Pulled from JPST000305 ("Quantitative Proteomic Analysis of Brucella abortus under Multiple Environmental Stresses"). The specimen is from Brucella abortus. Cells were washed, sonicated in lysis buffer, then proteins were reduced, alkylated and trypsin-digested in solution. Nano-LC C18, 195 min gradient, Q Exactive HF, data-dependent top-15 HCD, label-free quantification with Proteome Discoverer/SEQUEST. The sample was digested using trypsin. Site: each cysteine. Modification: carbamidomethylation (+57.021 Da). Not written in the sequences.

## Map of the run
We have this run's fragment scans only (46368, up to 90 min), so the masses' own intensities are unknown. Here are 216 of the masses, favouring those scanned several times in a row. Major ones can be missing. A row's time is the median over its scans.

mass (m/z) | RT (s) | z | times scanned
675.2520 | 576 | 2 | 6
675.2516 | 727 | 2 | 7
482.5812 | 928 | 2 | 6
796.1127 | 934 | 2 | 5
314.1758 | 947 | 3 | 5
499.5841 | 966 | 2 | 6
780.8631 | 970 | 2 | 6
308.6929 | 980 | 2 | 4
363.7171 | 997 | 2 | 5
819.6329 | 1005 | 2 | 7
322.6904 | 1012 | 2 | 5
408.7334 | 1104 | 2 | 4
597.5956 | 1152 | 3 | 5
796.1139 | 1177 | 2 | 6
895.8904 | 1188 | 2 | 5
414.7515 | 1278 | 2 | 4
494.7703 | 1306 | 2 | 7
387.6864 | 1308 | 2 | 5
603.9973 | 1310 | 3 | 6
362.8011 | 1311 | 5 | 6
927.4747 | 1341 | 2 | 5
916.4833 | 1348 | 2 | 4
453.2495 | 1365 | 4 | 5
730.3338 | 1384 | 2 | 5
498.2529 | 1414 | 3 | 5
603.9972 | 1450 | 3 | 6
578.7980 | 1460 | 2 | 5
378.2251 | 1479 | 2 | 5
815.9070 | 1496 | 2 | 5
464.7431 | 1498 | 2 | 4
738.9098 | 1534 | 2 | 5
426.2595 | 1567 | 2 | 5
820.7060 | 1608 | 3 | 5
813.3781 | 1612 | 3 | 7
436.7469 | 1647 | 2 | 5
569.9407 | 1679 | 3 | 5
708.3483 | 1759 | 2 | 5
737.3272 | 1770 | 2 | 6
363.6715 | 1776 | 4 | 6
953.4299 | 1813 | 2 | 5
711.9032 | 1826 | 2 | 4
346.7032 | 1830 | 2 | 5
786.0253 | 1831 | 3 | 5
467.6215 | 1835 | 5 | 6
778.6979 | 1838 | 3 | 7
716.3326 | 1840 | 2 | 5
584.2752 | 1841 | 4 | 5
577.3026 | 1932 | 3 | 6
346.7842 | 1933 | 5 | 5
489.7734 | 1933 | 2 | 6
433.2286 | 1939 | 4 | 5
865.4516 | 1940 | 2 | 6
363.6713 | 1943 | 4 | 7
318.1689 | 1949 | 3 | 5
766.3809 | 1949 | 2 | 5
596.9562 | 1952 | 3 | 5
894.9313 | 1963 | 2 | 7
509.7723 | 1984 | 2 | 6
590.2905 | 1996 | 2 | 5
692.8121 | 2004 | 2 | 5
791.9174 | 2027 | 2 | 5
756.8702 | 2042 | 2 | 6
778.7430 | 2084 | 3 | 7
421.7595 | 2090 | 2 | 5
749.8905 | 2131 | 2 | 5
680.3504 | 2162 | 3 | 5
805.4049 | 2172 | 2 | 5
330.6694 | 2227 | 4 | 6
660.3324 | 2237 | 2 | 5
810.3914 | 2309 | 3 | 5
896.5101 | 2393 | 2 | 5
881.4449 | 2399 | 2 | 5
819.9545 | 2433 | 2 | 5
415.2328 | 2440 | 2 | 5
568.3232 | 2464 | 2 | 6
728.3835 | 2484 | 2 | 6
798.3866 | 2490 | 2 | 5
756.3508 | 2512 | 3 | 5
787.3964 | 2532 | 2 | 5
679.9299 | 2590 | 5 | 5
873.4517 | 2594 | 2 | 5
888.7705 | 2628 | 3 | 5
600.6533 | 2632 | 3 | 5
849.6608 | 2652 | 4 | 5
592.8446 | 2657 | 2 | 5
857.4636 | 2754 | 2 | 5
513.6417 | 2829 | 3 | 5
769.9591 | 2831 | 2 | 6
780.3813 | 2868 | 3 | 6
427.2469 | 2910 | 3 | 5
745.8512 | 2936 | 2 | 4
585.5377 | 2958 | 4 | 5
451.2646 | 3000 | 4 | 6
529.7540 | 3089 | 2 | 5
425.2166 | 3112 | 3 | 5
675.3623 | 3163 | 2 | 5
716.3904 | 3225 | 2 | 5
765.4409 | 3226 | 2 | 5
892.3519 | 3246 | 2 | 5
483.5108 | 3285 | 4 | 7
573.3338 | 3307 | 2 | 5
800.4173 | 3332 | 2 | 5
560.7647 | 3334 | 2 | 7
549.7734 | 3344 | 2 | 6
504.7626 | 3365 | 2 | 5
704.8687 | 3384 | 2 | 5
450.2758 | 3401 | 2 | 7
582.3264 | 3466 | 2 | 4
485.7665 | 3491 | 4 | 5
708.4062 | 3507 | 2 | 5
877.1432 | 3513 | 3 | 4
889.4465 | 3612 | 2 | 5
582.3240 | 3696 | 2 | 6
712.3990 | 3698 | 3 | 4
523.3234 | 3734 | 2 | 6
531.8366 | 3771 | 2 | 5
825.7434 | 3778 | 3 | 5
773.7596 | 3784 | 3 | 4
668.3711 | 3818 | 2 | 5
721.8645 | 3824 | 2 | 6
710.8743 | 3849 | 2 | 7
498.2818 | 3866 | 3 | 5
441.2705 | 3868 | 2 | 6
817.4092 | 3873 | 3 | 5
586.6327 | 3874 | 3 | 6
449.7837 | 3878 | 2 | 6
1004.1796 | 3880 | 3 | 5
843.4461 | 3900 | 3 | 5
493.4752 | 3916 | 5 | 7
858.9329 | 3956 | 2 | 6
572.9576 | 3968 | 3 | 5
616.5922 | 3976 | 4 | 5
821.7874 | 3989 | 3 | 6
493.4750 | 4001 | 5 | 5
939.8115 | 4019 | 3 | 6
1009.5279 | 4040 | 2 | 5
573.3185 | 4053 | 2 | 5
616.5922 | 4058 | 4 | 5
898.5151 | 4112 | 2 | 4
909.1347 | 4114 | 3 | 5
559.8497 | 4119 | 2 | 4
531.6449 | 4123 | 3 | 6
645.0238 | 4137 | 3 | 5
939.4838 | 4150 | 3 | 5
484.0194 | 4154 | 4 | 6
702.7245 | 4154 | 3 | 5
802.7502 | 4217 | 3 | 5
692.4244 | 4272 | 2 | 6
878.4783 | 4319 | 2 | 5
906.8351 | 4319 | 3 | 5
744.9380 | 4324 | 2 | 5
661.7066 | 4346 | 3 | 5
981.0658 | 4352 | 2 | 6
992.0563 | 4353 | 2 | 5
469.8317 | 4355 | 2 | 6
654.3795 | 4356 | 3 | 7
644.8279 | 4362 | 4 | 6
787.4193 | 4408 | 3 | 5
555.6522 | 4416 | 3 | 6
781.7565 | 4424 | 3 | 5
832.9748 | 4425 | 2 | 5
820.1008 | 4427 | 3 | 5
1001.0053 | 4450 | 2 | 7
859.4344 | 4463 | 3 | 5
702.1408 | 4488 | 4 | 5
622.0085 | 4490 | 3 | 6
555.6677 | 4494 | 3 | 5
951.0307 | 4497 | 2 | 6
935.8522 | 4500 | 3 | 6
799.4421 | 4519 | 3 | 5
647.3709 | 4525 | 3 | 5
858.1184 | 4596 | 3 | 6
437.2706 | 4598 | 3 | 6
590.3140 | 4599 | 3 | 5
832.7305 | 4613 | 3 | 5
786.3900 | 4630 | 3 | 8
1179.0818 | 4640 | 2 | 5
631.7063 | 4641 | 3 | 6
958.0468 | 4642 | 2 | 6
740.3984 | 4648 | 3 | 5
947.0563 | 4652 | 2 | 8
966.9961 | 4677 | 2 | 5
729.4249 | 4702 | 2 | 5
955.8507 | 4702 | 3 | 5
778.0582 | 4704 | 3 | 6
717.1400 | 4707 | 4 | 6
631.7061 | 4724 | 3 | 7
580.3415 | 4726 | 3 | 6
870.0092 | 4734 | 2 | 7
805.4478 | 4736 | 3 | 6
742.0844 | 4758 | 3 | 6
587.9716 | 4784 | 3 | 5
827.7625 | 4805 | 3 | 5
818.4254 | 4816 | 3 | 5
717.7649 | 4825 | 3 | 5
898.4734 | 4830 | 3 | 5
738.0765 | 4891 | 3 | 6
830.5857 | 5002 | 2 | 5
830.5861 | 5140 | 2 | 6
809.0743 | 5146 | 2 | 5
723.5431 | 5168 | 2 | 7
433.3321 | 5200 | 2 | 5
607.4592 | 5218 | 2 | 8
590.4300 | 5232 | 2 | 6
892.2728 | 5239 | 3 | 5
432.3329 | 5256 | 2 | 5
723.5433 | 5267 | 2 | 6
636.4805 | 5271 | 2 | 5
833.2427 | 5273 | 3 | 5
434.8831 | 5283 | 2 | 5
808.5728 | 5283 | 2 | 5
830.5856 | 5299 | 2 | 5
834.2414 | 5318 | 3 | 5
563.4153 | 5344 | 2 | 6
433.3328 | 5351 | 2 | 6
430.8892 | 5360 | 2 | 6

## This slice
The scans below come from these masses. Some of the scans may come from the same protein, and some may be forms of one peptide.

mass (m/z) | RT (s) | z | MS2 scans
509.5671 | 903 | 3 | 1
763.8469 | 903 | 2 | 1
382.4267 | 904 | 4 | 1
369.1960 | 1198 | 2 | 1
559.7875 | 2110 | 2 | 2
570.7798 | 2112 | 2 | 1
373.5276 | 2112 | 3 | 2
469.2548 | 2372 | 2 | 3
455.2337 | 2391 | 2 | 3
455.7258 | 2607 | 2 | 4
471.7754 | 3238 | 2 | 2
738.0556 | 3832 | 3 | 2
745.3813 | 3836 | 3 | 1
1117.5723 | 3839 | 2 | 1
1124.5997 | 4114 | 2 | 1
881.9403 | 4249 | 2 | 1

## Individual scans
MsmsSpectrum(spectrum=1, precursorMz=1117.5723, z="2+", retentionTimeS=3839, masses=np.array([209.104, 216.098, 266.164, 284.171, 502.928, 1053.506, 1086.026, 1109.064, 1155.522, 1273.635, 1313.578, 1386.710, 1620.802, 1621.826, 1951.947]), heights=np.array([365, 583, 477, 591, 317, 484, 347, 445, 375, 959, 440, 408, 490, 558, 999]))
Fragment annotation:
y2: 284.171
y12: 1273.635
y13: 1386.710
y15: 1620.802
b2: 216.098
b11: 1155.522
parent-NH3 2+: 1109.064
int. AH: 209.104
Leading candidate: TNVEGIYAIGDVVQGPMLAHK + a sodium ion in place of a proton (+21.982 Da) (site open) - 0.40
From: Dihydrolipoyl dehydrogenase (lpdA-2, Q57AY0), if the peptide is right

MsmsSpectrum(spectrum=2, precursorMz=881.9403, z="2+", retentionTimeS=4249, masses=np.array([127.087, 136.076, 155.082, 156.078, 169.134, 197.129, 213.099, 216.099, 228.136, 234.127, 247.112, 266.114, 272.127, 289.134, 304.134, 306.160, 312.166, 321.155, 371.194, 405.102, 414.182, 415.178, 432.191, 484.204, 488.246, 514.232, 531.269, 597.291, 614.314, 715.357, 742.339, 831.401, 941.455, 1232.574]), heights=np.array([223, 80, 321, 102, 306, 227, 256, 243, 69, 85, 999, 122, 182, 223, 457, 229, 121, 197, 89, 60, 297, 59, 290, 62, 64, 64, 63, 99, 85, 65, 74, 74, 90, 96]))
Fragment annotation:
y2: 247.112
y3: 304.134
y4: 432.191
y5: 531.269
b2: 216.099
b6: 614.314
y4-H2O: 414.182
y5-NH3: 514.232
b5-NH3: 484.204
b6-NH3: 597.291
b8-NH3: 831.401
int. GP-CO: 127.087
int. GP: 155.082
int. VQ: 228.136
int. GDV: 272.127
int. GDVV: 371.194
Imm-Y: 136.076
Leading candidate: TNVEGIYAIGDVVQGPM - 0.90
From: Dihydrolipoyl dehydrogenase (lpdA-2, Q57AY0)

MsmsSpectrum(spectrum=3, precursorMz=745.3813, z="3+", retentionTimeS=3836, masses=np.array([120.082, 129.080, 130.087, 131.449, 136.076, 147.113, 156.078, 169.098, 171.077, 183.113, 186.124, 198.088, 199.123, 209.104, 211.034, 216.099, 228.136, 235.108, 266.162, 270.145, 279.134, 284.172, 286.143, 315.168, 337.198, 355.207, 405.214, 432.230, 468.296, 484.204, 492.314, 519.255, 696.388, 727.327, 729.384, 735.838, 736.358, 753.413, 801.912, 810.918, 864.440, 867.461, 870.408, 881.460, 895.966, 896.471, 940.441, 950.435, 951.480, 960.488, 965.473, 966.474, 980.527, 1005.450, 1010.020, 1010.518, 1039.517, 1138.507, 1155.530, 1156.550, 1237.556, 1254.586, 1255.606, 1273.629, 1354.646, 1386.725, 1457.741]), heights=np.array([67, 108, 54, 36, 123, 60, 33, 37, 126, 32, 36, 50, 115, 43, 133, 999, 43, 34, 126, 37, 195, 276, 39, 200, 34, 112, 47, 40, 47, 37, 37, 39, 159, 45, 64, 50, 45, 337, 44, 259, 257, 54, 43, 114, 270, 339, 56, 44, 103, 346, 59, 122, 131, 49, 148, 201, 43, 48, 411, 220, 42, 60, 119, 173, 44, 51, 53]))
Fragment annotation:
y1: 147.113
y2: 284.172
y3: 355.207
y4: 468.296
y6: 696.388
y7: 753.413
y8: 881.460
y9: 980.527
y12: 1273.629
y13: 1386.725
y14: 1457.741
y14 2+: 729.384
y15 2+: 810.918
y16 2+: 867.461
y17 2+: 895.966
y18 2+: 960.488
y19 2+: 1010.020
b2: 216.099
b3: 315.168
b11: 1155.530
b12: 1254.586
y1-NH3: 130.087
y2-H2O: 266.162
y3-H2O: 337.198
y8-NH3: 864.440
y12-H2O: 1255.606
y15-H2O 2+: 801.912
y18-H2O 2+: 951.480
b2-H2O: 198.088
b5-NH3: 484.204
b11-NH3: 1138.507
b12-NH3: 1237.556
int. AH: 209.104
int. VQ: 228.136
int. YA: 235.108
int. GIYA: 405.214
Imm-Y: 136.076
y17 2+ isotope: 896.471
y19 2+ isotope: 1010.518
Leading candidate: TNVEGIYAIGDVVQGPMLAHK with a sodium ion in place of a proton (+21.982 Da) (unlocalised) - 0.90
From: Dihydrolipoyl dehydrogenase (lpdA-2, Q57AY0)

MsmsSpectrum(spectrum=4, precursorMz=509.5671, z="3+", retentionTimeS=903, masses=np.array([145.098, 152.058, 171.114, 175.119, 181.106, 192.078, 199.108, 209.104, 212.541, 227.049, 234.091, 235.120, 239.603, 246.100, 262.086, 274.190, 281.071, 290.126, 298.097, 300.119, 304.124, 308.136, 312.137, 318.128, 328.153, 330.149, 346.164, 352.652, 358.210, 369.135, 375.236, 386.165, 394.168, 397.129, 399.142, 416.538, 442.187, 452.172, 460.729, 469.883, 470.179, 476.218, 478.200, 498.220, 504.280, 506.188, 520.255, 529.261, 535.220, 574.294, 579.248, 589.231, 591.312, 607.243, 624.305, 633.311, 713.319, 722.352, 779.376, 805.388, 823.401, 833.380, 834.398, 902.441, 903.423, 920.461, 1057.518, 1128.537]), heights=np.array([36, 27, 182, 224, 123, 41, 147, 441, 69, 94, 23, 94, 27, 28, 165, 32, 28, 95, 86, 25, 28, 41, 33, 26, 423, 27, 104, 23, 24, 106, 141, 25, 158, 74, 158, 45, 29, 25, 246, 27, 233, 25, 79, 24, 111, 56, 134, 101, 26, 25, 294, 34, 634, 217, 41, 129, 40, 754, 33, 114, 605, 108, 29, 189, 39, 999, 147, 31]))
Fragment annotation:
y1: 175.119
y2: 274.190
y3: 375.236
y4: 504.280
y5: 591.312
y6: 722.352
y7: 823.401
y8: 920.461
y8 2+: 460.729
y9: 1057.518
y9 2+: 529.261
y10: 1128.537
y11 2+: 633.311
y12 2+: 713.319
b2: 262.086
b3: 399.142
b4: 470.179
b5: 607.243
b5 2+: 304.124
b6 2+: 352.652
y3-NH3: 358.210
y7-H2O: 805.388
y8-H2O: 902.441
y8-NH3: 903.423
y9-H2O 2+: 520.255
y11-H2O 2+: 624.305
b4-H2O: 452.172
b5-H2O: 589.231
b7-H2O 2+: 394.168
a2: 234.091
a4: 442.187
a5: 579.248
int. PT-CO: 171.114
int. PT: 199.108
int. HA: 209.104
int. HP: 235.120
int. CH: 298.097
int. SET-H2O: 300.119
int. PTM-H2O: 312.137
int. SET: 318.128
int. PTM: 330.149
int. HAH: 346.164
int. CHA: 369.135
Leading candidate: TCHAHPTMSETVR - 0.99
From: Dihydrolipoyl dehydrogenase (lpdA-2, Q57AY0)

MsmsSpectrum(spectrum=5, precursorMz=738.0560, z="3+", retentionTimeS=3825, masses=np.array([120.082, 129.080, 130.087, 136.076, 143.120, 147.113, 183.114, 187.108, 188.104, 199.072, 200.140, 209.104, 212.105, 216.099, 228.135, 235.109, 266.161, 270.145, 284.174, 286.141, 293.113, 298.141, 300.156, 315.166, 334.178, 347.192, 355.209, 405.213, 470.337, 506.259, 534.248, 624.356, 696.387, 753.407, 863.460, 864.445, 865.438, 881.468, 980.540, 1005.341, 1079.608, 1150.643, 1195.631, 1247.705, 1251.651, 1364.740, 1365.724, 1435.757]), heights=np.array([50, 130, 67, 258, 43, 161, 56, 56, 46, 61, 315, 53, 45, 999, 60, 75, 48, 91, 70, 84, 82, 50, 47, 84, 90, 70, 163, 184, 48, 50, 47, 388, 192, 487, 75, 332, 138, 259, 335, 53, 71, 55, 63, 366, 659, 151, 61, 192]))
Compared with scan 3, this peptide measures about 21.98 Da lighter. The peaks in common include scan 3's b3, y1, y2, y3, y6, y7, y8 and y9. Moved by the same mass: that scan's y12 to 1251.651, y13 to 1364.740, y14 to 1435.757.
Fragment annotation:
y1: 147.113
y2: 284.174
y3: 355.209
y6: 696.387
y7: 753.407
y8: 881.468
y9: 980.540
y10: 1079.608
y12: 1251.651
y13: 1364.740
y14: 1435.757
b2: 216.099
b3: 315.166
y1-NH3: 130.087
y2-H2O: 266.161
y8-NH3: 864.445
b2-NH3: 199.072
b3-NH3: 298.141
a2: 188.104
int. VQ-CO: 200.140
int. AH: 209.104
int. VQ: 228.135
int. YA: 235.109
int. VEG: 286.141
int. EGI: 300.156
int. GIY: 334.178
int. GIYA: 405.213
Imm-Y: 136.076
Leading candidate: TNVEGIYAIGDVVQGPMLAHK - 0.99
From: Dihydrolipoyl dehydrogenase (lpdA-2, Q57AY0)

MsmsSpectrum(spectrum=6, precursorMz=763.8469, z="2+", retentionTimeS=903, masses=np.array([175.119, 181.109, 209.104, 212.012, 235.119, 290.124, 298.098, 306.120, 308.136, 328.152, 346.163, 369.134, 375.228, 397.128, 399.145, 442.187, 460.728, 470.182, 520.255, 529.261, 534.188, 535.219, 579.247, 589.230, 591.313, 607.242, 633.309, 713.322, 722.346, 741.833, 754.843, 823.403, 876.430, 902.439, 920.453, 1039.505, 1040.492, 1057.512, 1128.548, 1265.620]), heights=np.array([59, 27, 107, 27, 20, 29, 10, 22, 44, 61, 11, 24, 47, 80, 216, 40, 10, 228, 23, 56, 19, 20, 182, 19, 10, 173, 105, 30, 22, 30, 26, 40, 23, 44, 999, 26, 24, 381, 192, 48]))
Same neutral mass as scan 4, at another charge and at about the same time. Shared peaks include that scan's y7, y8, y8 2+, y9, y9 2+, y10, y11 2+ and y12 2+.
Fragment annotation:
y1: 175.119
y5: 591.313
y6: 722.346
y7: 823.403
y8: 920.453
y8 2+: 460.728
y9: 1057.512
y9 2+: 529.261
y10: 1128.548
y11: 1265.620
y11 2+: 633.309
y12 2+: 713.322
b3: 399.145
b4: 470.182
b5: 607.242
y8-H2O: 902.439
y9-H2O: 1039.505
y9-NH3: 1040.492
y9-H2O 2+: 520.255
b5-H2O: 589.230
a4: 442.187
a5: 579.247
parent-H2O 2+: 754.843
int. HA-CO: 181.109
int. HA: 209.104
int. HP: 235.119
int. CH: 298.098
int. HAH: 346.163
int. CHA: 369.134
Leading candidate: TCHAHPTMSETVR - 0.99
From: Dihydrolipoyl dehydrogenase (lpdA-2, Q57AY0)

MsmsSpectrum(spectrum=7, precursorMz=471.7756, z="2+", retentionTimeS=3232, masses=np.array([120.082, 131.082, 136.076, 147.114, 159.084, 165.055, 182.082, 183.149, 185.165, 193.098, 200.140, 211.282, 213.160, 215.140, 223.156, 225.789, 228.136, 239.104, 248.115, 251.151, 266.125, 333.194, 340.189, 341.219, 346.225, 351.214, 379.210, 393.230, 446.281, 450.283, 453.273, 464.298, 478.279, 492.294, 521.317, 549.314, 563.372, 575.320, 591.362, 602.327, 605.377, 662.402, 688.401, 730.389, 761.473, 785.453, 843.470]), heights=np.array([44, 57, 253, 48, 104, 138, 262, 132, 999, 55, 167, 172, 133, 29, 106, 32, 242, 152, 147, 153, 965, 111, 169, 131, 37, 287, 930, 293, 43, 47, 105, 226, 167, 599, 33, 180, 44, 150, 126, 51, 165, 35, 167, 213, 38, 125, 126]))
Fragment annotation:
y1: 182.082
y2: 239.104
y5: 602.327
y7: 730.389
y8: 843.470
b2: 213.160
b4: 341.219
b5: 478.279
b6: 591.362
b8: 761.473
a2: 185.165
a5: 450.283
a6: 563.372
int. GAH: 266.125
int. LGAH: 379.210
Imm-Y: 136.076
Leading candidate: VLGAHILGY - 0.99
From: Dihydrolipoyl dehydrogenase (lpdA-2, Q57AY0)

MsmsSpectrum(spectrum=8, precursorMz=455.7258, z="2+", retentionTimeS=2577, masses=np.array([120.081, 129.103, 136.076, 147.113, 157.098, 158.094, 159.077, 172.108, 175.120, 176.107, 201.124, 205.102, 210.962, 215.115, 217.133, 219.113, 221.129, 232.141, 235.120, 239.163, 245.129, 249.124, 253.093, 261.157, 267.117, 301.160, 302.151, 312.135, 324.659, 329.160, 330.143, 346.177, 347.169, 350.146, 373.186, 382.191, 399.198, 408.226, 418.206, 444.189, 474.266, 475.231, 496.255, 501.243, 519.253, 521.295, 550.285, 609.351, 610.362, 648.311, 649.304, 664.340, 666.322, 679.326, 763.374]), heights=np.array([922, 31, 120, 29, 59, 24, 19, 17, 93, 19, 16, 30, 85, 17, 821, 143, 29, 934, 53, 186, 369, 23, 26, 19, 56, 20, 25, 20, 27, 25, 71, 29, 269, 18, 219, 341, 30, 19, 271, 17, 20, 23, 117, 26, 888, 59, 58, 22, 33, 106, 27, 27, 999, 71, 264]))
Fragment annotation:
y1: 175.120
y2: 232.141
y3: 347.169
y4: 418.206
y5: 519.253
y6: 666.322
y7: 763.374
y7 2+: 382.191
b2: 245.129
y1-NH3: 158.094
y2-NH3: 215.115
y3-H2O: 329.160
y3-NH3: 330.143
y5-H2O: 501.243
y6-H2O: 648.311
y6-H2O 2+: 324.659
y7-H2O 2+: 373.186
b4-H2O: 475.231
a2: 217.133
int. FT-CO: 221.129
int. FT: 249.124
int. PFT: 346.177
Imm-F: 120.081
Leading candidate: FPFTAN[Deamidated]GR - 0.99
From: Dihydrolipoyl dehydrogenase (lpdA-2, Q57AY0)

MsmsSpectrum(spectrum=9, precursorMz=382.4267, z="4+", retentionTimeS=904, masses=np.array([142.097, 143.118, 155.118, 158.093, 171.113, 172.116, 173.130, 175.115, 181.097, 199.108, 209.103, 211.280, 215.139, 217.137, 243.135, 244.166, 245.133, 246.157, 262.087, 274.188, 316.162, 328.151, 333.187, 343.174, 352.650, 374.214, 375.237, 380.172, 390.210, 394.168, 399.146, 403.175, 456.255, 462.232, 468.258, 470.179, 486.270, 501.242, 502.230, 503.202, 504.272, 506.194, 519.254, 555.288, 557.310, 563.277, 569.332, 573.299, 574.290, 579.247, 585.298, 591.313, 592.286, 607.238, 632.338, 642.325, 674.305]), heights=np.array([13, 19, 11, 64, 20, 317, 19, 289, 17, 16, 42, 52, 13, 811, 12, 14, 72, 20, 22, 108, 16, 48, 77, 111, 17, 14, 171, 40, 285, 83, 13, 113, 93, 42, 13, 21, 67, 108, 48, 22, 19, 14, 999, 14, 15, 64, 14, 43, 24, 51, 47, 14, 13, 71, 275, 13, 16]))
Same neutral mass as scan 6, at another charge and at about the same time. Recurring here: scan 6's b3, b4, b5 and y5.
Fragment annotation:
y2: 274.188
y3: 375.237
y4: 504.272
y5: 591.313
b2: 262.087
b3: 399.146
b4: 470.179
b5: 607.238
b6 2+: 352.650
b7 2+: 403.175
y1-NH3: 158.093
y4-H2O: 486.270
y5-H2O: 573.299
y5-NH3: 574.290
b7-H2O 2+: 394.168
b9-H2O 2+: 503.202
a5: 579.247
Leading candidate: TCHAHPTMSETVR - 0.99
From: Dihydrolipoyl dehydrogenase (lpdA-2, Q57AY0)
Probably mixed in: MIEGSAR [z=2] - b2 245.133, y2 246.157, y3 333.187, y4 390.210, y5 519.254, y6 632.338

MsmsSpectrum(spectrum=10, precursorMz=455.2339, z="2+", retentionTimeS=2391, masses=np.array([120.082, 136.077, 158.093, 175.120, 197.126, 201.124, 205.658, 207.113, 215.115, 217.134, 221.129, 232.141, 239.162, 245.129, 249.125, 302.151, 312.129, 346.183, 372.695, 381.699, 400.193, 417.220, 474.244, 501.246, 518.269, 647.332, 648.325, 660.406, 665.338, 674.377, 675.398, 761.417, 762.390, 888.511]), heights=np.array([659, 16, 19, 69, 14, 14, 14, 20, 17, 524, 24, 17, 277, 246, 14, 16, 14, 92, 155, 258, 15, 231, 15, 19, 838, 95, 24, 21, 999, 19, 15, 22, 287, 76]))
Relative to scan 8, the neutral mass is about 0.98 Da lighter. Shared peaks include scan 8's b2, y1 and y2. Moved by the same mass: that scan's y3 to 346.183, y4 to 417.220, y5 to 518.269, y6 to 665.338, y7 to 762.390.
Fragment annotation:
y1: 175.120
y2: 232.141
y3: 346.183
y4: 417.220
y5: 518.269
y6: 665.338
y7: 762.390
y7 2+: 381.699
b2: 245.129
y1-NH3: 158.093
y2-NH3: 215.115
y4-NH3: 400.193
y5-NH3: 501.246
y6-H2O: 647.332
y7-H2O 2+: 372.695
a2: 217.134
int. FT-CO: 221.129
int. FT: 249.125
Imm-F: 120.082
Leading candidate: FPFTANGR - 0.99
From: Dihydrolipoyl dehydrogenase (lpdA-2, Q57AY0)

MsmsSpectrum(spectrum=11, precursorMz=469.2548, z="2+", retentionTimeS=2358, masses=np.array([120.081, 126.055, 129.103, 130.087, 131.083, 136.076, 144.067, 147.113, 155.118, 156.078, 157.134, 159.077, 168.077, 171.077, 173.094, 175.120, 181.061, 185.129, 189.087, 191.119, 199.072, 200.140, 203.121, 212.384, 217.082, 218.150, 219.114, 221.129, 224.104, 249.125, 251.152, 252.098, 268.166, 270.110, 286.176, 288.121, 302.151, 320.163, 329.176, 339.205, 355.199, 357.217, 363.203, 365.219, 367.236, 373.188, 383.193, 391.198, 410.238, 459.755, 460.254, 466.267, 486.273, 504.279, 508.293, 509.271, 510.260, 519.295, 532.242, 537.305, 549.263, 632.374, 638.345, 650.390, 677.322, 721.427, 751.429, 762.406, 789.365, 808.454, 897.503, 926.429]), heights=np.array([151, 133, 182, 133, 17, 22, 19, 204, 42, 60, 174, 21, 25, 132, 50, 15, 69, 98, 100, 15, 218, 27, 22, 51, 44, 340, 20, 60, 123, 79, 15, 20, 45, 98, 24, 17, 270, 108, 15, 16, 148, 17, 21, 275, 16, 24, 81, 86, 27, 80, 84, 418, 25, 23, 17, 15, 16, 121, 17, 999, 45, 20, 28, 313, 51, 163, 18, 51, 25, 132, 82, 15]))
Fragment annotation:
y1: 147.113
y2: 218.150
y3: 365.219
y4: 466.267
y5: 537.305
y6: 650.390
y7: 721.427
y8: 808.454
b2: 217.082
b3: 288.121
y1-H2O: 129.103
y1-NH3: 130.087
y2-H2O: 200.140
y5-H2O: 519.295
y6-H2O: 632.374
b2-H2O: 199.072
b3-H2O: 270.110
b4-H2O: 383.193
a2: 189.087
parent-H2O 2+: 460.254
int. SA-CO: 131.083
int. AL-CO: 157.134
int. SA: 159.077
int. AT: 173.094
int. AL: 185.129
int. FA-CO: 191.119
int. FA: 219.114
int. TF-CO: 221.129
int. TF: 249.125
int. LAT-H2O: 268.166
int. LAT: 286.176
int. ATF-H2O: 302.151
int. ATF: 320.163
int. ALAT: 357.217
int. ATFA: 391.198
Imm-F: 120.081
Leading candidate: ESALATFAK - 0.99
From: Dihydrolipoyl dehydrogenase (lpdA-2, Q57AY0)

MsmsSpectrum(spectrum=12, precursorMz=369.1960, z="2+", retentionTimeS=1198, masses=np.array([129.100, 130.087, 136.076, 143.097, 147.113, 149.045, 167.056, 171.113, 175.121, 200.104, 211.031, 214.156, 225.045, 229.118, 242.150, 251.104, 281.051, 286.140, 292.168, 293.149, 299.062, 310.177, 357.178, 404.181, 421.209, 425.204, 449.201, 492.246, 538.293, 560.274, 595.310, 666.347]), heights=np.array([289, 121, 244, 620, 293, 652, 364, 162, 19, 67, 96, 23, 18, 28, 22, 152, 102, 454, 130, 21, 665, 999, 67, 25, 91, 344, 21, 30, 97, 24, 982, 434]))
Fragment annotation:
y1: 147.113
y2: 310.177
y3: 425.204
y4: 538.293
y5: 595.310
y6: 666.347
b3: 200.104
y1-NH3: 130.087
y2-H2O: 292.168
y2-NH3: 293.149
int. GI: 171.113
int. ID: 229.118
int. AGI: 242.150
int. GID: 286.140
int. AGID: 357.178
int. GIDY: 449.201
Imm-Y: 136.076
Leading candidate: AAGIDYK - 0.99
From: Dihydrolipoyl dehydrogenase (lpdA-2, Q57AY0)

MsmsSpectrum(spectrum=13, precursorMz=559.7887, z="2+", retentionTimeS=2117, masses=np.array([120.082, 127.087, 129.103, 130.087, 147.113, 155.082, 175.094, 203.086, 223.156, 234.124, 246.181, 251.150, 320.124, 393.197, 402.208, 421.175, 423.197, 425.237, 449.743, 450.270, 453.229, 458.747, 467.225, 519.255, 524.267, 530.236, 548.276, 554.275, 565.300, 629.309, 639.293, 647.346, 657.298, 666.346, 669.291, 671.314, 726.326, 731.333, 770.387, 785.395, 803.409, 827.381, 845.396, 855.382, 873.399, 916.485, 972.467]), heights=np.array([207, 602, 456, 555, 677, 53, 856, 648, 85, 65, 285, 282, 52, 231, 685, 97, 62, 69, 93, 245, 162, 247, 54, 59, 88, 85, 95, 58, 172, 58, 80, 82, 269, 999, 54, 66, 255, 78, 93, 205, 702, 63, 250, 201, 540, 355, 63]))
Fragment annotation:
y1: 147.113
y2: 246.181
y4: 450.270
y5: 565.300
y6: 666.346
y7: 803.409
y7 2+: 402.208
y8: 916.485
y8 2+: 458.747
y9 2+: 524.267
b2: 203.086
b4: 453.229
b5: 554.275
b6: 669.291
b7: 726.326
b8: 873.399
b9: 972.467
y1-H2O: 129.103
y1-NH3: 130.087
y5-NH3: 548.276
y7-H2O: 785.395
y7-H2O 2+: 393.197
y8-H2O 2+: 449.743
b8-H2O: 855.382
a4: 425.237
a8: 845.396
int. LH-CO: 223.156
int. LH: 251.150
int. DGF: 320.124
int. TDGF: 421.175
int. LHTD: 467.225
Imm-F: 120.082
Leading candidate: AMLHTDGFVK - 0.99
From: Dihydrolipoyl dehydrogenase (lpdA-2, Q57AY0)

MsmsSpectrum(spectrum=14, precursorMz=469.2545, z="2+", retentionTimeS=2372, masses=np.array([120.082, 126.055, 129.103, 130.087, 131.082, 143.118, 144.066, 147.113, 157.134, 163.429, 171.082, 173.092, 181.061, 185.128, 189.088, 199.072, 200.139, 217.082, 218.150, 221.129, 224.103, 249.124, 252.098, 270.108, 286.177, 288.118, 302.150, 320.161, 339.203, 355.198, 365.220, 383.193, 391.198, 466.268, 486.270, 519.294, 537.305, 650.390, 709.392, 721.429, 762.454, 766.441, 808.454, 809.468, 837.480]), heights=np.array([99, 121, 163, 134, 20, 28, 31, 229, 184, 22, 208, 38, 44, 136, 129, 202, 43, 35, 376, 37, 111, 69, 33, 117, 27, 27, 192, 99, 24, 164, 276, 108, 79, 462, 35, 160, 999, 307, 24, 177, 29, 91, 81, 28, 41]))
Same precursor as scan 11 and at about the same time. Shared peaks include scan 11's y1, y2, y3, y4, y5, y6, y7 and y8.
Fragment annotation:
y1: 147.113
y2: 218.150
y3: 365.220
y4: 466.268
y5: 537.305
y6: 650.390
y7: 721.429
y8: 808.454
b2: 217.082
b3: 288.118
y1-H2O: 129.103
y1-NH3: 130.087
y2-H2O: 200.139
y5-H2O: 519.294
b2-H2O: 199.072
b3-H2O: 270.108
b4-H2O: 383.193
a2: 189.088
int. AL-CO: 157.134
int. AT: 173.092
int. AL: 185.128
int. TF-CO: 221.129
int. TF: 249.124
int. LAT: 286.177
int. ATF-H2O: 302.150
int. ATF: 320.161
int. ATFA: 391.198
Imm-F: 120.082
Leading candidate: ESALATFAK - 0.99
From: Dihydrolipoyl dehydrogenase (lpdA-2, Q57AY0)

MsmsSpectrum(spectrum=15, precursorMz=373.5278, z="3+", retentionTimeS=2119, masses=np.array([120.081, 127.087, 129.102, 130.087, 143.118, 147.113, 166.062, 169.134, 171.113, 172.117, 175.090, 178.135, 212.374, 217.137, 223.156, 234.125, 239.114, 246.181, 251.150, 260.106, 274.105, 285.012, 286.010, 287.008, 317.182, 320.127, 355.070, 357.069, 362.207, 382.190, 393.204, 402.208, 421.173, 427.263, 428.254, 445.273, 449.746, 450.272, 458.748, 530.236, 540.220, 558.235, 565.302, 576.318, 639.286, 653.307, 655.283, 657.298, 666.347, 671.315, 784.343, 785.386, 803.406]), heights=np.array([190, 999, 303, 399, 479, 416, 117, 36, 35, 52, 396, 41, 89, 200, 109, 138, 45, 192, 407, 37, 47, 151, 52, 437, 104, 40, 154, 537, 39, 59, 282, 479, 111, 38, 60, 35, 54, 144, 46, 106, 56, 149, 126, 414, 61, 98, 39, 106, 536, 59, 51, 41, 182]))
The same neutral mass as scan 13, at another charge and at about the same time. Shared peaks include that scan's y1, y2, y4, y5, y6, y7, y7 2+ and y8 2+.
Fragment annotation:
y1: 147.113
y2: 246.181
y4: 450.272
y5: 565.302
y6: 666.347
y7: 803.406
y7 2+: 402.208
y8 2+: 458.748
y1-H2O: 129.102
y1-NH3: 130.087
y7-H2O 2+: 393.204
y8-H2O 2+: 449.746
a2: 175.090
int. TDG: 274.105
int. DGF: 320.127
int. MLH: 382.190
int. TDGF: 421.173
Imm-F: 120.081
Leading candidate: AMLHTDGFVK - 0.99
From: Dihydrolipoyl dehydrogenase (lpdA-2, Q57AY0)

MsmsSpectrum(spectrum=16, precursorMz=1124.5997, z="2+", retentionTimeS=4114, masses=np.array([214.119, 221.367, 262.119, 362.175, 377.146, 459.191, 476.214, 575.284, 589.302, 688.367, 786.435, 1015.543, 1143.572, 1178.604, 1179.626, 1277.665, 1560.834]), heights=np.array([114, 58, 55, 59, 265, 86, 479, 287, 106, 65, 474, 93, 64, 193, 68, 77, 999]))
Fragment annotation:
y8: 786.435
y10: 1015.543
y11: 1178.604
y12: 1277.665
y15: 1560.834
b2: 214.119
b4: 476.214
b5: 575.284
b6: 688.367
b4-NH3: 459.191
int. NF: 262.119
int. NFD: 377.146
Leading candidate: VNFDVIPSVVYTQPEVASVGK - 0.90
From: Dihydrolipoyl dehydrogenase (lpdA-2, Q57AY0)

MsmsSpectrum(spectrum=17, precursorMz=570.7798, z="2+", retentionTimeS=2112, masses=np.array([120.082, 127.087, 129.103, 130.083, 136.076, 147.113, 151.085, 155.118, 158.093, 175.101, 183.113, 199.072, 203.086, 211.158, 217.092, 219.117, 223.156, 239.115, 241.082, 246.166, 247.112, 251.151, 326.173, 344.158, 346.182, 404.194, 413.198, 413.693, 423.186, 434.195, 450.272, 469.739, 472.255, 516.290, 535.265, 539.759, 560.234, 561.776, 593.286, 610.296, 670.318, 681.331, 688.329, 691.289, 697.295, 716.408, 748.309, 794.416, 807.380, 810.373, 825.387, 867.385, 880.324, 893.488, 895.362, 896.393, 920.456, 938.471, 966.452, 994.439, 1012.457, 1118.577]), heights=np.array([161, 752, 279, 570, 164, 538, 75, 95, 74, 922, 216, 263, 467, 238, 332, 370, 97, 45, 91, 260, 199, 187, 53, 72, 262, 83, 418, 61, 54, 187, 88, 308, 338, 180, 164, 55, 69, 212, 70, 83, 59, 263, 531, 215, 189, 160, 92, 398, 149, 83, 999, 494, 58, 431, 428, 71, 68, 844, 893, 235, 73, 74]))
Relative to scan 13, this peptide measures about 21.98 Da heavier. Shared peaks include scan 13's b2, y1 and y4. Shifted by that mass: scan 13's b6 to 691.289, b7 to 748.309, b9 to 994.439, y6 to 688.329, y7 to 825.387.
Fragment annotation:
y1: 147.113
y4: 450.272
y6: 688.329
y7: 825.387
y7 2+: 413.198
y8: 938.471
y8 2+: 469.739
y9 2+: 535.265
b2: 203.086
b6: 691.289
b7: 748.309
b9: 994.439
y1-H2O: 129.103
y6-H2O: 670.318
y7-H2O: 807.380
y7-H2O 2+: 404.194
y8-H2O: 920.456
a9: 966.452
parent-H2O 2+: 561.776
Imm-F: 120.082
Leading candidate: AMLHTDGFVK + a sodium ion in place of a proton (+21.982 Da) (site open) - 0.90
From: Dihydrolipoyl dehydrogenase (lpdA-2, Q57AY0)

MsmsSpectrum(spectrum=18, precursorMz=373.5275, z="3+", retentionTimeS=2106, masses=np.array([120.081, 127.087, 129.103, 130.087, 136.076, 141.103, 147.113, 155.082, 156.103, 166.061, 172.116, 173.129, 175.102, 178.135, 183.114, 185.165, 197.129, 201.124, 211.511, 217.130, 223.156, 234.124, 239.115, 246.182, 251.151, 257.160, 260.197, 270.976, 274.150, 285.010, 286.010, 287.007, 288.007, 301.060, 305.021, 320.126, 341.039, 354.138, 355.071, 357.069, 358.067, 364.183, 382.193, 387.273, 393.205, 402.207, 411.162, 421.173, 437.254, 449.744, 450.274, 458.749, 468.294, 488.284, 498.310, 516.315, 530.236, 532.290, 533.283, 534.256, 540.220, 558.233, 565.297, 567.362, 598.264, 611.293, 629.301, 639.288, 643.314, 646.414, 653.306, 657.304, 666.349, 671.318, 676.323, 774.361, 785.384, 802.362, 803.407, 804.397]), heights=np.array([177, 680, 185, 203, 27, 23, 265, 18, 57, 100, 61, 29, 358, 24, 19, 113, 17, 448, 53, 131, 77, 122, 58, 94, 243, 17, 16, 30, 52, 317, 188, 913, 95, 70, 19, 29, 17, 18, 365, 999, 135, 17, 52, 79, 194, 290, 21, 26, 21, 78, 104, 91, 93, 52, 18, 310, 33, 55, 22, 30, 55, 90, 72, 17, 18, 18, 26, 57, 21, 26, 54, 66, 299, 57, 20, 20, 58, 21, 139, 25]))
The same precursor as scan 15 and at about the same time. Recurring here: that scan's y1, y2, y4, y5, y6, y7, y7 2+ and y8 2+.
Fragment annotation:
y1: 147.113
y2: 246.182
y3 2+: 197.129
y4: 450.274
y5: 565.297
y6: 666.349
y7: 803.407
y7 2+: 402.207
y8 2+: 458.749
y1-H2O: 129.103
y1-NH3: 130.087
y5-H2O 2+: 274.150
y7-H2O 2+: 393.205
y8-H2O 2+: 449.744
int. DGF: 320.126
int. MLH: 382.193
int. HTDG: 411.162
int. TDGF: 421.173
Imm-F: 120.081
Leading candidate: AMLHTDGFVK - 0.99
From: Dihydrolipoyl dehydrogenase (lpdA-2, Q57AY0)

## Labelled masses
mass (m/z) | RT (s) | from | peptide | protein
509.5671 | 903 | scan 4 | TCHAHPTMSETVR | lpdA-2
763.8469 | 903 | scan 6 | TCHAHPTMSETVR | lpdA-2
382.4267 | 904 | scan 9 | TCHAHPTMSETVR | lpdA-2
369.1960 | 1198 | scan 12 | AAGIDYK | lpdA-2
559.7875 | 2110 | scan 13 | AMLHTDGFVK | lpdA-2
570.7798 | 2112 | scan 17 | AMLHTDGFVK + a sodium ion in place of a proton (+21.982 Da) (site open) | lpdA-2
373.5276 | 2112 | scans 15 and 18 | AMLHTDGFVK | lpdA-2
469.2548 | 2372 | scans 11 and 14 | ESALATFAK | lpdA-2
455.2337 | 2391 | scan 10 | FPFTANGR | lpdA-2
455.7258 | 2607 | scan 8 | FPFTAN[Deamidated]GR | lpdA-2
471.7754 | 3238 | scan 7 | VLGAHILGY | lpdA-2
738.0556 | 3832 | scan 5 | TNVEGIYAIGDVVQGPMLAHK | lpdA-2
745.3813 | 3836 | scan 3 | TNVEGIYAIGDVVQGPMLAHK and a sodium ion in place of a proton (+21.982 Da), position not fixed by the fragments | lpdA-2
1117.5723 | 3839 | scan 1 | TNVEGIYAIGDVVQGPMLAHK with a sodium ion in place of a proton (+21.982 Da) (unlocalised) (only a guess) | lpdA-2, if the peptide is right
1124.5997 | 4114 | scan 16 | VNFDVIPSVVYTQPEVASVGK | lpdA-2
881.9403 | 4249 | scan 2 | TNVEGIYAIGDVVQGPM | lpdA-2

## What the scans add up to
- Scans 2, 3, 4, 5, 6, 7, 8, 9, 10, 11, 12, 13, 14, 15, 16, 17 and 18: 9 peptides of Dihydrolipoyl dehydrogenase (lpdA-2, Q57AY0). These scans cover residues 304-324, 343-363, 370-376, 380-387, 390-399, 409-417 and 442-463 of its 467 residues. Scan 1 may belong here too.